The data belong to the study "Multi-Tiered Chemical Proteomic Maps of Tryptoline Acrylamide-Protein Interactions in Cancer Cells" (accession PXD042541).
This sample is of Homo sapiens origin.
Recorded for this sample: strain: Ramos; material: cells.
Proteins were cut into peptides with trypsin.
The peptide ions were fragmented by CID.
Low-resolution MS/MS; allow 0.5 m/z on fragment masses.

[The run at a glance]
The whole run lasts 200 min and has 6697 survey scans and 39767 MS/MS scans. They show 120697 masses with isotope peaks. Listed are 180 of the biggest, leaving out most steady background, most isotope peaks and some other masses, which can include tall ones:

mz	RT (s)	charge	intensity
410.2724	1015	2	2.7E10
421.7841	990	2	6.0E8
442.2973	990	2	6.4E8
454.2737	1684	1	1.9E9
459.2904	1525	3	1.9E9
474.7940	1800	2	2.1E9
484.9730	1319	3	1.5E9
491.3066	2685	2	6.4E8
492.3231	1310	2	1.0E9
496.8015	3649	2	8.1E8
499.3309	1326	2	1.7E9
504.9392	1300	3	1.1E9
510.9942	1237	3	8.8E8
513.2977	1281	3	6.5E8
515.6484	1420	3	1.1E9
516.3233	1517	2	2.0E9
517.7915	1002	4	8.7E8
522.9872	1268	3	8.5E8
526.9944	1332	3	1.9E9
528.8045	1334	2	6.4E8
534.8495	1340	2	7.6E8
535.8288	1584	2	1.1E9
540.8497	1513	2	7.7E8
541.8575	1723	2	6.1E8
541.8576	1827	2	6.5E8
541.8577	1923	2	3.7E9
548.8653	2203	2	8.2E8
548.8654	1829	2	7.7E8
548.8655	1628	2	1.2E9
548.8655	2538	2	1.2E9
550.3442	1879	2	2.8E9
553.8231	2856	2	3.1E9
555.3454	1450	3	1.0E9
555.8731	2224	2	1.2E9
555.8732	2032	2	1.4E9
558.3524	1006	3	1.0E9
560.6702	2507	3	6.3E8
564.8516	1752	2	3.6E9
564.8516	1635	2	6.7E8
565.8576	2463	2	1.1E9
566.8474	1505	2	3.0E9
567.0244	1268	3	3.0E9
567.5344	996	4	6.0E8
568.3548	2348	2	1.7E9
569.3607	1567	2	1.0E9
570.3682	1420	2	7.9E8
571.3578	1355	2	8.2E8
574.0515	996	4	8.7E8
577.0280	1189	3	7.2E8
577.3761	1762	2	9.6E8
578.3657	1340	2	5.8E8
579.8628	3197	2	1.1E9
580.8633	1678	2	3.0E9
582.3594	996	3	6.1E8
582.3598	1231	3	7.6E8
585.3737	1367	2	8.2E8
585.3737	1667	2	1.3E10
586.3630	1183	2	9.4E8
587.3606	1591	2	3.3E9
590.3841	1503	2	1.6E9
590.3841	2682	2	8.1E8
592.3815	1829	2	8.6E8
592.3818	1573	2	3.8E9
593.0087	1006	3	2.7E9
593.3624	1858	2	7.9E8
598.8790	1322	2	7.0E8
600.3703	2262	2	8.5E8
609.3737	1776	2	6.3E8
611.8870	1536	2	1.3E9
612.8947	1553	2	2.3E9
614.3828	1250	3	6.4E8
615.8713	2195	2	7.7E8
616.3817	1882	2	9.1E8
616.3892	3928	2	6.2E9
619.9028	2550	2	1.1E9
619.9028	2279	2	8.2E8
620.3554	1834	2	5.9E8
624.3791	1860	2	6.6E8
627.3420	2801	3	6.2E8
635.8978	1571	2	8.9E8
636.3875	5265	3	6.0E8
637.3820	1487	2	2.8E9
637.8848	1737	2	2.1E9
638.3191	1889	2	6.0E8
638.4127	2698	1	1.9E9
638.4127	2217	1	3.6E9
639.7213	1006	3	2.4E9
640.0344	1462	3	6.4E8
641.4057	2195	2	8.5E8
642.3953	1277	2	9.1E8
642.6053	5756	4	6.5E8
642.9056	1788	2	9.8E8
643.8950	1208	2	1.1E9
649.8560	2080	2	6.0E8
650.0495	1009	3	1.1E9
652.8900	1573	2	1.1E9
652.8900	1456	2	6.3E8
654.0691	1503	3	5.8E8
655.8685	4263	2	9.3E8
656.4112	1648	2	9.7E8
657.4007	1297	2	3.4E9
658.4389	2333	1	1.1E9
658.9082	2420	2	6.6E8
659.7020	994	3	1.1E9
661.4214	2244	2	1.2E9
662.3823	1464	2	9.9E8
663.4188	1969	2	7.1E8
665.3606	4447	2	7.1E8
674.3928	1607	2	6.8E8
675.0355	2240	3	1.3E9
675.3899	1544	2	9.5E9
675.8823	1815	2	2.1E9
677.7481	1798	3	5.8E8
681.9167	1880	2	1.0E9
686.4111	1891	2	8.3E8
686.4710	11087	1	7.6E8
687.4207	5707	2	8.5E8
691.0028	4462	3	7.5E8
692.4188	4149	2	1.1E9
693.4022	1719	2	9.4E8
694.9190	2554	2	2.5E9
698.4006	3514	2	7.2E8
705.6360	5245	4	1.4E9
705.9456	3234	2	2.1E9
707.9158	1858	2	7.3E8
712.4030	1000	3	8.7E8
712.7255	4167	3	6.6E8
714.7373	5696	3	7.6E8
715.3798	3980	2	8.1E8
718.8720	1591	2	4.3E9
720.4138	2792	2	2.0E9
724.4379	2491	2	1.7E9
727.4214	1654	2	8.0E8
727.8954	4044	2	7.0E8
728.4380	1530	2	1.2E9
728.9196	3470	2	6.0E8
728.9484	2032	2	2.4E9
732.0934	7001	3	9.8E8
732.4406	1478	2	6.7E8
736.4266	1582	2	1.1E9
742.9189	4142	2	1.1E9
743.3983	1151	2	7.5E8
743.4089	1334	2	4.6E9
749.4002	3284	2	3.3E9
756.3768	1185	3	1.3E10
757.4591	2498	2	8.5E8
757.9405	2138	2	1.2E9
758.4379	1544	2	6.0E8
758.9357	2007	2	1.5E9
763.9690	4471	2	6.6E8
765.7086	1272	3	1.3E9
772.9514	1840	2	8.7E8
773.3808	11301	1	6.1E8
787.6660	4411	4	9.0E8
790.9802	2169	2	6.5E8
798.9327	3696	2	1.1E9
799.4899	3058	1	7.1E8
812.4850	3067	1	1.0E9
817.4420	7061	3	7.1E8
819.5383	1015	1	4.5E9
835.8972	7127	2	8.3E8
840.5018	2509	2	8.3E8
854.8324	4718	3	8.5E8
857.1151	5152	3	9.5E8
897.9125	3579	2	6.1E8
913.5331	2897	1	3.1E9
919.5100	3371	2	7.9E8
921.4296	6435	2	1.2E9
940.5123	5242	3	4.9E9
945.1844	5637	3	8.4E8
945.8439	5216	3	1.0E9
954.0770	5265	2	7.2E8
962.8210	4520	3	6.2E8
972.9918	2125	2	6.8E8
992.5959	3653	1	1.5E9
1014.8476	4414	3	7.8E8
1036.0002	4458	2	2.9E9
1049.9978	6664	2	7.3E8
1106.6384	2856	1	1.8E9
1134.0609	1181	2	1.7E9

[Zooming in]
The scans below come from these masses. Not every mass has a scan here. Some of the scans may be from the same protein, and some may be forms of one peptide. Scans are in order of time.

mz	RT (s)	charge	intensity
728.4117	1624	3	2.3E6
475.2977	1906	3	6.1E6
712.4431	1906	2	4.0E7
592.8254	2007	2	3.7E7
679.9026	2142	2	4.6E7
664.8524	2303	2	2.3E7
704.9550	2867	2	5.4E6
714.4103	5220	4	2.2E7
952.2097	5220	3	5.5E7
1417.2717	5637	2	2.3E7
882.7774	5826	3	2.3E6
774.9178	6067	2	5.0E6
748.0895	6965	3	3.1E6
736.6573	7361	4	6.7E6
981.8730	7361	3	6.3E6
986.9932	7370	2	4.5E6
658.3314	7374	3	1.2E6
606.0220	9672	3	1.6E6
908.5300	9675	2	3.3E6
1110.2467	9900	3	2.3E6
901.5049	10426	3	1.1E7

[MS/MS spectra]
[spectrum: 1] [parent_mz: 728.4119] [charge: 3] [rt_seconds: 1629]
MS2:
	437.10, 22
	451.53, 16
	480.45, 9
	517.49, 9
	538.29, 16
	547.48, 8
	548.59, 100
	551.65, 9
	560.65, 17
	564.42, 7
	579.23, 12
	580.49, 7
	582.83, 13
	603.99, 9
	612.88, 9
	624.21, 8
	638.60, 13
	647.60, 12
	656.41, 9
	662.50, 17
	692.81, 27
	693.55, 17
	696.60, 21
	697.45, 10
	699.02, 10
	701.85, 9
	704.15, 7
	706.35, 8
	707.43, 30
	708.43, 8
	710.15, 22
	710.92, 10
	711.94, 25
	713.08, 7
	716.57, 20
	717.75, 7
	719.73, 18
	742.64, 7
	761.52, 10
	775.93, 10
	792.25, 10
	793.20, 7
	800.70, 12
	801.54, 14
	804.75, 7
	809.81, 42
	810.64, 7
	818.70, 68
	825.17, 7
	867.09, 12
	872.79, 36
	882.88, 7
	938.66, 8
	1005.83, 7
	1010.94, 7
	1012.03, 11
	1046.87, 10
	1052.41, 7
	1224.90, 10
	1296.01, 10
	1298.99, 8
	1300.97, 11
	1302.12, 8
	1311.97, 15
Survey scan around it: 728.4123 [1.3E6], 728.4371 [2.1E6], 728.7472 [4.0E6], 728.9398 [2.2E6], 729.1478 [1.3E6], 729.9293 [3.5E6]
What each peak is: 451.53 [y1], 548.59 [y2], 662.50 [y3], 872.79 [y5], 437.10 [y5(2+)], 480.45 [y6(2+)], 1046.87 [y7], 580.49 [y8(2+)], 624.21 [y9(2+)], 1224.90 [b9], 612.88 [b9(2+)], 1311.97 [b10], 656.41 [b10(2+)], 761.52 [b12(2+)], 818.70 [b13(2+)], 867.09 [b14(2+)], 560.65 [b8-18(2+)], 647.60 [b10-18(2+)], 809.81 [b13-18(2+)]
Likeliest peptide: SK[+304.2071]TDNSSLSSPLNPK[+304.2071] (prob. 0.99)
From: Tyrosine-protein kinase BAZ1B (BAZ1B, Q9UIG0)

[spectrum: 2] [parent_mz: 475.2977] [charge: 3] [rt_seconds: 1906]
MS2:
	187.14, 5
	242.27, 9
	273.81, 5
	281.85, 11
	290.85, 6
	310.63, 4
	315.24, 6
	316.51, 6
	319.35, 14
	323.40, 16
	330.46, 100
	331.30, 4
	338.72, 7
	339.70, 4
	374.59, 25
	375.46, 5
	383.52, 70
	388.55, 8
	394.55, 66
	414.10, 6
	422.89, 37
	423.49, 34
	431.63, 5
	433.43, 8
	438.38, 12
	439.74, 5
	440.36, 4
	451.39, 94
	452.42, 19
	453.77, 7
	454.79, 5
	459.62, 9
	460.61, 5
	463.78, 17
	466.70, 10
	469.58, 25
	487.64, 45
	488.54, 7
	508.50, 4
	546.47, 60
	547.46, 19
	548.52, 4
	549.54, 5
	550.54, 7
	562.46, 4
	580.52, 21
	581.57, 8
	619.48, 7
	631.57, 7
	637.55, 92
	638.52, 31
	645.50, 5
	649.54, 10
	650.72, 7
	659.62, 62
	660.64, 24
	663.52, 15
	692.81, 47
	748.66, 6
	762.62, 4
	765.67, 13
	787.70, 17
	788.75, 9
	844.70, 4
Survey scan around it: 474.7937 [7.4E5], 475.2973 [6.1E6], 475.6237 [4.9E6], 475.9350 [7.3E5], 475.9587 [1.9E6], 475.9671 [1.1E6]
What each peak is: 451.39 [y1], 580.52 [y2], 290.85 [y2(2+)], 637.55 [y3], 319.35 [y3(2+)], 765.67 [y4], 383.52 [y4(2+)], 546.47 [b2], 659.62 [b3], 787.70 [b4], 394.55 [b4(2+)], 844.70 [b5], 422.89 [b5(2+)], 487.64 [b6(2+)], 562.46 [y2-18], 619.48 [y3-18], 374.59 [y4-18(2+)], 631.57 [a3], 469.58 [precursor-18(3+)], 452.42 [y1 isotope], 547.46 [b2 isotope], 581.57 [y2 isotope], 638.52 [y3 isotope], 660.64 [b3 isotope], 788.75 [b4 isotope]
Likeliest peptide: [+304.2071]-QILQGEK[+304.2071] (prob. 0.99)
From: Signal transducer and activator of transcription 6 (STAT6, P42226)

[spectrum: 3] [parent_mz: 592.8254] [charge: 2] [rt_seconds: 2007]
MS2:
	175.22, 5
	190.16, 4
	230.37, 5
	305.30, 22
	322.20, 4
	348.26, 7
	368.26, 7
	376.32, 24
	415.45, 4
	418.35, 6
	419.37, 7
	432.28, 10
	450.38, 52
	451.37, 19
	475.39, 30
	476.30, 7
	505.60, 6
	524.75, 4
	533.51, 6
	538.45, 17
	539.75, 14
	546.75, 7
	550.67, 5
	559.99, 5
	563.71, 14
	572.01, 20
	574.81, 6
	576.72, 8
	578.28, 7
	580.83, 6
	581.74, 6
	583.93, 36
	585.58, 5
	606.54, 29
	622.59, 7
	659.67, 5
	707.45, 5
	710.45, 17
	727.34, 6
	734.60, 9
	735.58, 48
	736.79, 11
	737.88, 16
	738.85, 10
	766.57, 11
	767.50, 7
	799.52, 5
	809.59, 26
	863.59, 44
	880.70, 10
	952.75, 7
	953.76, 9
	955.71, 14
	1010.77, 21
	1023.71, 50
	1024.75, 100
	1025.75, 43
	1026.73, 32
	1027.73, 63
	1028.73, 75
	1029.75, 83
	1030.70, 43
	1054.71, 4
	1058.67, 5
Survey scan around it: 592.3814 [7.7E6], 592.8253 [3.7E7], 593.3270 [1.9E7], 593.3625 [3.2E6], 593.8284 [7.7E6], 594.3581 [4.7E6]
What each peak is: 175.22 [y1], 322.20 [y2], 450.38 [y3], 710.45 [y5], 809.59 [y6], 376.32 [b1], 475.39 [b2], 606.54 [b3], 735.58 [b4], 863.59 [b5], 1010.77 [b6], 305.30 [y2-17], 432.28 [y3-18], 348.26 [a1], 583.93 [precursor-18(2+)], 451.37 [y3 isotope], 476.30 [b2 isotope]
Likeliest peptide: [+304.2071]-AVMEQFR (prob. 0.99)
From: Signal transducer and activator of transcription 6 (STAT6, P42226)

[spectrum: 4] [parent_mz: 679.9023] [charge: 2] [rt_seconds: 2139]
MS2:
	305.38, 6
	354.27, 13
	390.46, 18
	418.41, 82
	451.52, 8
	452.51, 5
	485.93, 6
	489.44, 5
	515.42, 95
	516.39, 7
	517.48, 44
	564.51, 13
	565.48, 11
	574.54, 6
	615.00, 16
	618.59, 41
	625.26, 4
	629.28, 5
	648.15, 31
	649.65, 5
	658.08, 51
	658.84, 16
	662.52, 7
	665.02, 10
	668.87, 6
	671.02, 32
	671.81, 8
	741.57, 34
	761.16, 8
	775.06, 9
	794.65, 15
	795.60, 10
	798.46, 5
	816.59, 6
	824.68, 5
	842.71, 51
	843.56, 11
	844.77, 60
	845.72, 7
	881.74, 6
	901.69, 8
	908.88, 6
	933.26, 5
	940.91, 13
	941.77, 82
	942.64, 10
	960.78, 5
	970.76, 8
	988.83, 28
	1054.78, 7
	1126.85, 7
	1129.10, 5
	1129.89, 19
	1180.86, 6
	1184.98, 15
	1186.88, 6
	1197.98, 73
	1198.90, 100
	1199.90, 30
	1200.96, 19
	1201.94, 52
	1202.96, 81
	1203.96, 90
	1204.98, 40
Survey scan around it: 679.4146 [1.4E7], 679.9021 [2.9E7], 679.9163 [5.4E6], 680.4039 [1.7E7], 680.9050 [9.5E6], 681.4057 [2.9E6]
What each peak is: 515.42 [y5], 741.57 [y7], 842.71 [y8], 941.77 [y9], 418.41 [b1], 517.48 [b2], 618.59 [b3], 844.77 [b5], 901.69 [b6], 988.83 [b7], 1184.98 [b9], 354.27 [y3-17], 824.68 [y8-18], 970.76 [b7-18], 390.46 [a1], 489.44 [a2], 960.78 [a7], 671.02 [precursor-18(2+)], 516.39 [y5 isotope], 843.56 [y8 isotope], 845.72 [b5 isotope], 942.64 [y9 isotope]
Likeliest peptide: [+304.2071]-LVTPEGSPVR (prob. 0.99)
From: Mitogen-activated protein kinase kinase kinase kinase 1 (MAP4K1, Q92918)

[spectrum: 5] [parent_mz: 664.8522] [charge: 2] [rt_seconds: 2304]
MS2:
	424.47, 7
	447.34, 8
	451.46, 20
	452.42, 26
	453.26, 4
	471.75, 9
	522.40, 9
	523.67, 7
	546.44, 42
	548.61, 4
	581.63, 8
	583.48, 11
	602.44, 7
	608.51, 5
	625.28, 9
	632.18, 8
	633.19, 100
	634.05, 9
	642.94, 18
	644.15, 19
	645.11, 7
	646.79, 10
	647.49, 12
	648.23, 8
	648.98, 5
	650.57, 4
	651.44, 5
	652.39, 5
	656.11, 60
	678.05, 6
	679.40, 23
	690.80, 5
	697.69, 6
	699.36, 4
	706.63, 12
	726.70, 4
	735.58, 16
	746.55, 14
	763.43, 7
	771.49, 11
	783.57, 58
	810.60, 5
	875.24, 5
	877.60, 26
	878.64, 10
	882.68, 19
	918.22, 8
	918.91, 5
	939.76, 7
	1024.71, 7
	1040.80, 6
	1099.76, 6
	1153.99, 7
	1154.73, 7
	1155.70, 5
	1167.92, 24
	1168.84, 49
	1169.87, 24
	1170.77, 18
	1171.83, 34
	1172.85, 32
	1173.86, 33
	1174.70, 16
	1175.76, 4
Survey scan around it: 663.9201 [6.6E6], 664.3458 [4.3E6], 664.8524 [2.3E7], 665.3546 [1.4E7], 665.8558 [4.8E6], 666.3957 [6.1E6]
What each peak is: 447.34 [y4], 546.44 [y5], 746.55 [y7], 877.60 [y8], 452.42 [b1], 583.48 [b2], 783.57 [b4], 882.68 [b5], 939.76 [b6], 1040.80 [b7], 1154.73 [b8], 424.47 [a1], 656.11 [precursor-18(2+)], 453.26 [b1 isotope], 878.64 [y8 isotope], 1155.70 [b8 isotope]
Likeliest peptide: [+304.2071]-FMAEVGTNR (prob. 0.99)
From: Signal transducer and activator of transcription 6 (STAT6, P42226)

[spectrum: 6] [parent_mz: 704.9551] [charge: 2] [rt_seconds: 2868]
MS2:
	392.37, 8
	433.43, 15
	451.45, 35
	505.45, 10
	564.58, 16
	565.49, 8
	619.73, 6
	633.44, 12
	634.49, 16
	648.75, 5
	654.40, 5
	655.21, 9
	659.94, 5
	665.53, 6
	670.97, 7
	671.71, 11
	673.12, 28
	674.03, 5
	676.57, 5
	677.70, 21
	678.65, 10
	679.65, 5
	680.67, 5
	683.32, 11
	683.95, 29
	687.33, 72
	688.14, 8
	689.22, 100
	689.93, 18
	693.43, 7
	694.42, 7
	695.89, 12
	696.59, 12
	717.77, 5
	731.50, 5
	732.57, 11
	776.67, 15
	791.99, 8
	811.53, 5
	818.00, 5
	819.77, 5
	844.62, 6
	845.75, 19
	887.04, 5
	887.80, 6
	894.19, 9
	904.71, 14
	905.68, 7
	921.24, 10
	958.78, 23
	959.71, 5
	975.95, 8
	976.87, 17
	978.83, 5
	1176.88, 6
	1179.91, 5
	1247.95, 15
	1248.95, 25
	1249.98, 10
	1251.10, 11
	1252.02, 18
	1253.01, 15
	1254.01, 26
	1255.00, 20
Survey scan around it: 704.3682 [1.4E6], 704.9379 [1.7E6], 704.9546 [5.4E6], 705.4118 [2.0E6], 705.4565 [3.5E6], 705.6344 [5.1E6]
What each peak is: 451.45 [y1], 564.58 [y2], 677.70 [y3], 776.67 [y4], 976.87 [y6], 433.43 [b1], 633.44 [b3], 732.57 [b4], 845.75 [b5], 958.78 [b6], 887.80 [y5-18], 565.49 [y2 isotope], 678.65 [y3 isotope]
Likeliest peptide: [+304.2071]-QAEVLIK[+304.2071] (prob. 0.95)
From: Centriolin (CNTRL, Q7Z7A1)

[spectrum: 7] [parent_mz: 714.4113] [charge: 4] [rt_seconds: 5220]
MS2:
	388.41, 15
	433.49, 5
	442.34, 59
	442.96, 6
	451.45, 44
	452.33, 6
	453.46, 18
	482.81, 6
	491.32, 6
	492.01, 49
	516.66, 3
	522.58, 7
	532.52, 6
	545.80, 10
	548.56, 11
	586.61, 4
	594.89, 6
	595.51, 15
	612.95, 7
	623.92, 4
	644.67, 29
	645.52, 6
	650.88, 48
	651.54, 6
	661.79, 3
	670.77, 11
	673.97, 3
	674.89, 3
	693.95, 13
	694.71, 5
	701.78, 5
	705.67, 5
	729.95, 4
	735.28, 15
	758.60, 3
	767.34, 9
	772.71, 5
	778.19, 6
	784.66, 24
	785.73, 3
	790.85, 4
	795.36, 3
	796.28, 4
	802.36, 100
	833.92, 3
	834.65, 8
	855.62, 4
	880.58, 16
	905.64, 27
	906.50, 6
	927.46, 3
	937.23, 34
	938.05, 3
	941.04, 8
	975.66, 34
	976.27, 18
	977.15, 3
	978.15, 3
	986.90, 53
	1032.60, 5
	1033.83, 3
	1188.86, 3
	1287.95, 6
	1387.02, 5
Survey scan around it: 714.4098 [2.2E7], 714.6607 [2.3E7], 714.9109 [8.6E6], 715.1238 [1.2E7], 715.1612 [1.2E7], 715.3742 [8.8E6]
What each peak is: 451.45 [y1], 442.34 [y2(2+)], 492.01 [y3(2+)], 548.56 [y4(2+)], 670.77 [y6(2+)], 735.28 [y7(2+)], 784.66 [y8(2+)], 927.46 [y10(2+)], 975.66 [y11(2+)], 650.88 [y11(3+)], 834.65 [b6], 905.64 [b7], 453.46 [b7(2+)], 1188.86 [b9], 594.89 [b9(2+)], 1287.95 [b10], 644.67 [b10(2+)], 1387.02 [b11], 693.95 [b11(2+)], 758.60 [b12(2+)], 880.58 [b14(2+)], 937.23 [b15(2+)], 986.90 [b16(2+)], 452.33 [y1 isotope], 906.50 [b7 isotope]
Likeliest peptide: [+304.2071]-AGTGENAPWVVEDELVK[+304.2071]K[+304.2071] (prob. 0.99)
From: Tyrosine-protein kinase BAZ1B (BAZ1B, Q9UIG0)

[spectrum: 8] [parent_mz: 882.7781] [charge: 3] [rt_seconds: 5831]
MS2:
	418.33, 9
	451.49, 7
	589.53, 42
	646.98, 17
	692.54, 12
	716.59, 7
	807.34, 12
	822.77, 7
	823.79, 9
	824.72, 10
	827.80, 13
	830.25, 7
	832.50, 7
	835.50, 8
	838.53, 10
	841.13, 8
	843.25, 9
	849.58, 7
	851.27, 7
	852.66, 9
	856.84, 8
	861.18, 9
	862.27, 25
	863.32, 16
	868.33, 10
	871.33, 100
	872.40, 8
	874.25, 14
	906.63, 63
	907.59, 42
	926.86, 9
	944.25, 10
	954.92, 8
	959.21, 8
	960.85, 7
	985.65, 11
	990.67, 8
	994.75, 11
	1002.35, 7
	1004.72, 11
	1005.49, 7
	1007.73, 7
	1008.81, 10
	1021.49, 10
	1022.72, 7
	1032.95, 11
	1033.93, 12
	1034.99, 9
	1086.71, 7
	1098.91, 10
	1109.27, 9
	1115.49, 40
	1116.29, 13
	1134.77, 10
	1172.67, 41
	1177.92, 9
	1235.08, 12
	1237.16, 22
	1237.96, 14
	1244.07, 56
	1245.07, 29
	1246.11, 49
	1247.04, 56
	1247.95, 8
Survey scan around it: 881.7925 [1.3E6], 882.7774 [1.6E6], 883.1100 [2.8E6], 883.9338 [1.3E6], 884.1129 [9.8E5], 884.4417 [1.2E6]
What each peak is: 906.63 [y7], 1021.49 [y8], 646.98 [y10(2+)], 994.75 [y17(2+)], 1086.71 [y19(2+)], 1115.49 [y20(2+)], 418.33 [b1], 716.59 [b5], 1007.73 [b8], 871.33 [b14(2+)], 1033.93 [b17(2+)], 835.50 [a6], 589.53 [y9(2+) or y15-18(3+)], 907.59 [y7 isotope]
Likeliest peptide: [+304.2071]-IGALGFSGAFEDRDPTQFEER (prob. 0.99)
From: Tyrosine-protein kinase JAK2 (JAK2, O60674)

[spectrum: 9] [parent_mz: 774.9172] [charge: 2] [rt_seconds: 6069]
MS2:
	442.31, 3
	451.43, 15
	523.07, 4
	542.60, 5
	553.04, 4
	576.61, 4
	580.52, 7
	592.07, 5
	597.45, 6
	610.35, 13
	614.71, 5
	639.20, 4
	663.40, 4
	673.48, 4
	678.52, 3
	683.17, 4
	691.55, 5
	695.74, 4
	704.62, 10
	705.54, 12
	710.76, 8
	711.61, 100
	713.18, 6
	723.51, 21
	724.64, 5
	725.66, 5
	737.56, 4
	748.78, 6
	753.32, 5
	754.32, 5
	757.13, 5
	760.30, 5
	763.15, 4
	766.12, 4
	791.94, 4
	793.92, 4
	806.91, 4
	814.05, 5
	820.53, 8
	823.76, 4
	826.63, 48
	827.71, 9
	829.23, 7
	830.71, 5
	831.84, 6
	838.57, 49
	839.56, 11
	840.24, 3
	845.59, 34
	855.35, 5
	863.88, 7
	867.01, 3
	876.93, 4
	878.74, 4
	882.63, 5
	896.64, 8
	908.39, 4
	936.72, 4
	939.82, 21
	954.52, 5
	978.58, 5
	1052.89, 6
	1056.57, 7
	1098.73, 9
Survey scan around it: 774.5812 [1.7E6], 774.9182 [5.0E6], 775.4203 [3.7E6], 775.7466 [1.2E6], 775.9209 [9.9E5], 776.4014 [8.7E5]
What each peak is: 451.43 [y1], 711.61 [y3], 826.63 [y4], 939.82 [y5], 610.35 [b5], 723.51 [b6], 838.57 [b7], 1098.73 [b9], 705.54 [b6-18], 820.53 [b7-18], 724.64 [b6 isotope], 827.71 [y4 isotope], 839.56 [b7 isotope]
Likeliest peptide: FSDFLLDPYK[+304.2071] (prob. 0.99)
From: Tyrosine-protein kinase BAZ1B (BAZ1B, Q9UIG0)

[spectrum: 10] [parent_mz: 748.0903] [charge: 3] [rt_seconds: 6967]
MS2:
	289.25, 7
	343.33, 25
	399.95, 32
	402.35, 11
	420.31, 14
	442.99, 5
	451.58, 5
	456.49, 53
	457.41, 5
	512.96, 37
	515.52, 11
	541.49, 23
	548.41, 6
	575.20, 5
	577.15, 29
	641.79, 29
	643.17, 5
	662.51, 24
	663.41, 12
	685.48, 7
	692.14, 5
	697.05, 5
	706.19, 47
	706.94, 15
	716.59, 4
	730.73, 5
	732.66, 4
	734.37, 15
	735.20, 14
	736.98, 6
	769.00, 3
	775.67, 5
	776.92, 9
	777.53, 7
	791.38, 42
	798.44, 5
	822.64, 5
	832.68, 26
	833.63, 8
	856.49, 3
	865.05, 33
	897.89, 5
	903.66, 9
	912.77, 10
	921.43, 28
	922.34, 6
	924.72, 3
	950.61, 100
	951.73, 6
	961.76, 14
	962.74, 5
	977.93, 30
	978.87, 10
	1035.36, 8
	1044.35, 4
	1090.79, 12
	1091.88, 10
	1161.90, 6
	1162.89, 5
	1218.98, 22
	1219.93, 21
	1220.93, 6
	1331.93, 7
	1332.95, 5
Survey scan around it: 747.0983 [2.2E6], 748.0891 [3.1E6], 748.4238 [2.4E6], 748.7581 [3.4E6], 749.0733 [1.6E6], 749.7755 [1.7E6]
What each peak is: 289.25 [y2], 402.35 [y3], 515.52 [y4], 662.51 [y5], 775.67 [y6], 832.68 [y7], 961.76 [y8], 1090.79 [y9], 1161.90 [y10], 1218.98 [y11], 1331.93 [y12], 420.31 [b1], 548.41 [b2], 685.48 [b3], 343.33 [b3(2+)], 798.44 [b4], 399.95 [b4(2+)], 456.49 [b5(2+)], 512.96 [b6(2+)], 541.49 [b7(2+)], 577.15 [b8(2+)], 641.79 [b9(2+)], 706.19 [b10(2+)], 734.37 [b11(2+)], 791.38 [b12(2+)], 921.43 [b14(2+)], 977.93 [b15(2+)], 697.05 [b10-18(2+)], 663.41 [y5 isotope], 833.63 [y7 isotope], 962.74 [y8 isotope], 1091.88 [y9 isotope], 1162.89 [y10 isotope], 1219.93 [y11 isotope], 1332.95 [y12 isotope]
Likeliest peptide: [+304.2071]-DQHLLLGAEEGIFILNR (prob. 0.99)
From: Mitogen-activated protein kinase kinase kinase kinase 1 (MAP4K1, Q92918)

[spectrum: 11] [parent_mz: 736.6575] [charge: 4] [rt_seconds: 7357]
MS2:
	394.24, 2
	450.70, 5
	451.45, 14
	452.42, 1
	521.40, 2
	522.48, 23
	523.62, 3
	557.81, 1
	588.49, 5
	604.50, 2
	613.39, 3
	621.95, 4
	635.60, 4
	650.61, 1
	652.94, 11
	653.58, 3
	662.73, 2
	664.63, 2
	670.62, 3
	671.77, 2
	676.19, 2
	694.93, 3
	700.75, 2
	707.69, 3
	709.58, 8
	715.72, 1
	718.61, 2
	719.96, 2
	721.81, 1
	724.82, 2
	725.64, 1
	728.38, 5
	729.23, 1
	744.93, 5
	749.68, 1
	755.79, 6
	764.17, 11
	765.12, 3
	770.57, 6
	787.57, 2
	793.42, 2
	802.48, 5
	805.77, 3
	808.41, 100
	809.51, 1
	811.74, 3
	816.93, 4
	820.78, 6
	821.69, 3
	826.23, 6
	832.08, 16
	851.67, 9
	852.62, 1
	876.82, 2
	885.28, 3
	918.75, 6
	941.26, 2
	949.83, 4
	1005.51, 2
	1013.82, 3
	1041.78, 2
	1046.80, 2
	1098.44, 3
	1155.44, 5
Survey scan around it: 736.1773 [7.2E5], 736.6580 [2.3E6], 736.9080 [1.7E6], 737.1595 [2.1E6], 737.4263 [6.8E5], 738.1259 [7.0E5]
What each peak is: 451.45 [y1], 522.48 [y2], 635.60 [y3], 621.95 [y8(2+)], 764.17 [y11(2+)], 820.78 [y12(2+)], 885.28 [y13(2+)], 949.83 [y14(2+)], 1013.82 [y15(2+)], 604.50 [b3], 718.61 [b4], 918.75 [b6], 1046.80 [b7], 652.94 [b9(2+)], 709.58 [b10(2+)], 851.67 [b13(2+)], 452.42 [y1 isotope], 523.62 [y2 isotope]
Likeliest peptide: [+304.2071]-EAVNSLQEELANVQDHLNLAK[+304.2071] (prob. 0.99)
From: Centriolin (CNTRL, Q7Z7A1)

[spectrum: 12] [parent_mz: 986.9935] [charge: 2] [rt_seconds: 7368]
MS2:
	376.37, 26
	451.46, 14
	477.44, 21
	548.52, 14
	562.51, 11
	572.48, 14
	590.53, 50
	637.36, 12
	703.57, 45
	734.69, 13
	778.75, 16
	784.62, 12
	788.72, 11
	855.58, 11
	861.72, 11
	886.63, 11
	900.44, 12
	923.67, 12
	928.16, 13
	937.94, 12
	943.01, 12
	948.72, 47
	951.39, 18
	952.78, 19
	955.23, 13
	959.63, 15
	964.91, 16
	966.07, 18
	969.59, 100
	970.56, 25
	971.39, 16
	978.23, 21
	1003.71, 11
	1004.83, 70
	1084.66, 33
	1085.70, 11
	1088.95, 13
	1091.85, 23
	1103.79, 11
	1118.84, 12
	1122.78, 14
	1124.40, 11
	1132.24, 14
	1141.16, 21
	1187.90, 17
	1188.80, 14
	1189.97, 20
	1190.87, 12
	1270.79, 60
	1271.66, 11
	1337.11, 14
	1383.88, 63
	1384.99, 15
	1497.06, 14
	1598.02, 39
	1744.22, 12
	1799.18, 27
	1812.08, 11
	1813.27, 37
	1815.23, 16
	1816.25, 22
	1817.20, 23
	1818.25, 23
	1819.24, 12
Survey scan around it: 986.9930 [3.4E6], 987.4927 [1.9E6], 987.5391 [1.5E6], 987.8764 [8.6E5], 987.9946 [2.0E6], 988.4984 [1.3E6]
What each peak is: 637.36 [y5], 784.62 [y6], 855.58 [y7], 969.59 [y8], 1084.66 [y9], 1270.79 [y10], 1383.88 [y11], 1497.06 [y12], 1598.02 [y13], 376.37 [b1], 477.44 [b2], 590.53 [b3], 703.57 [b4], 1004.83 [b6], 1118.84 [b7], 1189.97 [b8], 1337.11 [b9], 1799.18 [b13], 572.48 [b3-18], 562.51 [a3], 861.72 [a5], 978.23 [precursor-18(2+)], 970.56 [y8 isotope], 1085.70 [y9 isotope], 1190.87 [b8 isotope], 1271.66 [y10 isotope], 1384.99 [y11 isotope]
Likeliest peptide: [+304.2071]-ATILWDNAFSEMDR (prob. 0.99)
From: Signal transducer and activator of transcription 6 (STAT6, P42226)

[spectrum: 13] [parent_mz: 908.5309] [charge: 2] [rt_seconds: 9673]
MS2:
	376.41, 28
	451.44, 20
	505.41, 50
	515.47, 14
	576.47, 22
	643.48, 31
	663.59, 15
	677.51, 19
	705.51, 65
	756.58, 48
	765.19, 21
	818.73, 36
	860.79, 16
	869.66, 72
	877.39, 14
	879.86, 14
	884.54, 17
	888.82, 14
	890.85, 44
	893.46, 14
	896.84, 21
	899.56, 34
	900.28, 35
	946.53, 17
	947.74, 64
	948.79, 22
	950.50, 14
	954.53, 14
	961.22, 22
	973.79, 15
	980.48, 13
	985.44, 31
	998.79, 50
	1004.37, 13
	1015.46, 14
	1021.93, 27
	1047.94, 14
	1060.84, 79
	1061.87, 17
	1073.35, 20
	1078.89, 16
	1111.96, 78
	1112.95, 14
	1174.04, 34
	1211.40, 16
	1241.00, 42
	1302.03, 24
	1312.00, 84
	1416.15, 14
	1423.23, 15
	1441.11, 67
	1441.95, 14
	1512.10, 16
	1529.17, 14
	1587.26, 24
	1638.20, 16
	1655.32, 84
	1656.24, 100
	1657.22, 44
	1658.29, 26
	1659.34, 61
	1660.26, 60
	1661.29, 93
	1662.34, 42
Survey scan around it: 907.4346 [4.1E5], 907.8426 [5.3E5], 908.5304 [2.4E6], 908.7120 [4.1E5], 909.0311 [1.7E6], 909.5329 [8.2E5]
What each peak is: 515.47 [y4], 643.48 [y5], 756.58 [y6], 869.66 [y7], 998.79 [y8], 1111.96 [y9], 1241.00 [y10], 1312.00 [y11], 1441.11 [y12], 376.41 [b1], 505.41 [b2], 576.47 [b3], 705.51 [b4], 818.73 [b5], 947.74 [b6], 1060.84 [b7], 1174.04 [b8], 1302.03 [b9], 1416.15 [b10], 1529.17 [b11], 1512.10 [b11-17], 677.51 [a4], 899.56 [precursor-18(2+)], 948.79 [b6 isotope], 1061.87 [b7 isotope], 1112.95 [y9 isotope], 1441.95 [y12 isotope]
Likeliest peptide: [+304.2071]-AEAEIELLQNLLR (prob. 0.99)
From: Centriolin (CNTRL, Q7Z7A1)

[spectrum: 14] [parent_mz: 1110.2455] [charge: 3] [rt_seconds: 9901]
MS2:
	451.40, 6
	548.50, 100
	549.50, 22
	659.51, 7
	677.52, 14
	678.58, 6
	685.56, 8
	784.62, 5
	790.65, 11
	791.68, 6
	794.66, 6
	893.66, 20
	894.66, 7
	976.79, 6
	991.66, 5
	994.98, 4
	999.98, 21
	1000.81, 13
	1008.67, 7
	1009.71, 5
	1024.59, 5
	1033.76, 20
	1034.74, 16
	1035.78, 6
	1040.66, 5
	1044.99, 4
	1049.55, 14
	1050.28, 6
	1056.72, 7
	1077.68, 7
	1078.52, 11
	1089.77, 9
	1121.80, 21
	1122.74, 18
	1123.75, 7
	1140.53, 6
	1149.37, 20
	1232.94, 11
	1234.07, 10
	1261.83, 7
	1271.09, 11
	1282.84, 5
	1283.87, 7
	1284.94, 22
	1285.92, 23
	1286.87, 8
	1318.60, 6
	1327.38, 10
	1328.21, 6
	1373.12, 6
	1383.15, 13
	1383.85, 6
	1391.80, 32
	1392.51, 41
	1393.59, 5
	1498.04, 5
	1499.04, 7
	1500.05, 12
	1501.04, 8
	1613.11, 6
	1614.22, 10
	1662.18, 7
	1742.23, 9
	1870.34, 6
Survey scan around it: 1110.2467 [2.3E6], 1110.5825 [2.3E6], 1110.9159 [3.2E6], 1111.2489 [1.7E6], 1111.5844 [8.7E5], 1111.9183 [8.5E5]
What each peak is: 451.40 [y1], 548.50 [y2], 677.52 [y3], 790.65 [y4], 976.79 [y6], 1033.76 [y7], 1232.94 [y10], 794.66 [b4], 893.66 [b5], 1008.67 [b6], 1121.80 [b7], 1284.94 [b8], 1500.05 [b10], 1613.11 [b11], 999.98 [b14(2+)], 1077.68 [b16(2+)], 659.51 [y3-18], 549.50 [y2 isotope], 678.58 [y3 isotope], 791.68 [y4 isotope], 894.66 [b5 isotope], 1009.71 [b6 isotope], 1034.74 [y7 isotope], 1122.74 [b7 isotope], 1234.07 [y10 isotope], 1501.04 [b10 isotope]
Likeliest peptide: [+304.2071]-C[+57.0215]ESLVDIYSQLQQEVGAAGGELEPK[+304.2071] (prob. 0.99)
From: Signal transducer and activator of transcription 6 (STAT6, P42226)

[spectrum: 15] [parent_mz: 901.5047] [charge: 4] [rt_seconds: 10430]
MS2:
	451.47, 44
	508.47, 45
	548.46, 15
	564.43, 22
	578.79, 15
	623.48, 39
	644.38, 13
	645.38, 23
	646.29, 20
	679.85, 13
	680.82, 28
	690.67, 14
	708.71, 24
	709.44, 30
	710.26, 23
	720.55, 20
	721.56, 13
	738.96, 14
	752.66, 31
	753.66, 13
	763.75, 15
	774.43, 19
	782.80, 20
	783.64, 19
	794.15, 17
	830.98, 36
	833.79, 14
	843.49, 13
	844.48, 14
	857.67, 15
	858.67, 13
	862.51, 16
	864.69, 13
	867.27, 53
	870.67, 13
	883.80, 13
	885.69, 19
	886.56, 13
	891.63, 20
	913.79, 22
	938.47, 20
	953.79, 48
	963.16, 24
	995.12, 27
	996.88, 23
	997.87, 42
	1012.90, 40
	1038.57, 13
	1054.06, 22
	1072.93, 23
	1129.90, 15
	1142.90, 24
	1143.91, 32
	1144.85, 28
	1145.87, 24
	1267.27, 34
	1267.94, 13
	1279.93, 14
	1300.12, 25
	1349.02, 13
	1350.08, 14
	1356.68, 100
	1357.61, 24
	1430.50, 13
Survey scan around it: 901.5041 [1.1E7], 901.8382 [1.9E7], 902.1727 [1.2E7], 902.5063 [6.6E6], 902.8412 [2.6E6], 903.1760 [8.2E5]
What each peak is: -
Likeliest peptide: not identified

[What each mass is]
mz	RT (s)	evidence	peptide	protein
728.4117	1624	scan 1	SK[+304.2071]TDNSSLSSPLNPK[+304.2071]	BAZ1B
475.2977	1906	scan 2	[+304.2071]-QILQGEK[+304.2071]	STAT6
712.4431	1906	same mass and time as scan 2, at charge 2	[+304.2071]-QILQGEK[+304.2071]	STAT6
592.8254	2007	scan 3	[+304.2071]-AVMEQFR	STAT6
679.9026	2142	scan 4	[+304.2071]-LVTPEGSPVR	MAP4K1
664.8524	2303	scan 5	[+304.2071]-FMAEVGTNR	STAT6
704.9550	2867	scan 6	[+304.2071]-QAEVLIK[+304.2071]	CNTRL
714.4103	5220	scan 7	[+304.2071]-AGTGENAPWVVEDELVK[+304.2071]K[+304.2071]	BAZ1B
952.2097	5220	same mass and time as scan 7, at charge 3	[+304.2071]-AGTGENAPWVVEDELVK[+304.2071]K[+304.2071]	BAZ1B
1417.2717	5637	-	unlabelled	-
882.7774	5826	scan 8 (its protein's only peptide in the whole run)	[+304.2071]-IGALGFSGAFEDRDPTQFEER	JAK2 (rests on one peptide)
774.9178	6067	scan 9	FSDFLLDPYK[+304.2071]	BAZ1B
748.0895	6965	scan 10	[+304.2071]-DQHLLLGAEEGIFILNR	MAP4K1
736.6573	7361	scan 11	[+304.2071]-EAVNSLQEELANVQDHLNLAK[+304.2071]	CNTRL
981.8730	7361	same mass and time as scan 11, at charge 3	[+304.2071]-EAVNSLQEELANVQDHLNLAK[+304.2071]	CNTRL
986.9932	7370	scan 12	[+304.2071]-ATILWDNAFSEMDR	STAT6
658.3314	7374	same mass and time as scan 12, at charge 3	[+304.2071]-ATILWDNAFSEMDR	STAT6
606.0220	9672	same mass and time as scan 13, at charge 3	[+304.2071]-AEAEIELLQNLLR	CNTRL
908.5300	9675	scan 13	[+304.2071]-AEAEIELLQNLLR	CNTRL
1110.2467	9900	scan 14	[+304.2071]-C[+57.0215]ESLVDIYSQLQQEVGAAGGELEPK[+304.2071]	STAT6
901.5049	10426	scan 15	unlabelled	-

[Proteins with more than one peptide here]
- Scans 1, 7 and 9: 3 peptides of Tyrosine-protein kinase BAZ1B (BAZ1B, Q9UIG0). These scans cover residues 264-281, 288-297 and 321-335 of its 1483 residues.
- Scans 2, 3, 5, 12 and 14: 5 peptides of Signal transducer and activator of transcription 6 (STAT6, P42226). These scans cover residues 101-107, 109-115, 228-252, 424-437 and 459-467 of its 847 residues.
- Scans 4 and 10: 2 peptides of Mitogen-activated protein kinase kinase kinase kinase 1 (MAP4K1, Q92918). These scans cover residues 511-527 and 731-740 of its 833 residues.
- Scans 6, 11 and 13: 3 peptides of Centriolin (CNTRL, Q7Z7A1). These scans cover residues 1039-1051, 1864-1884 and 2259-2265 of its 2325 residues.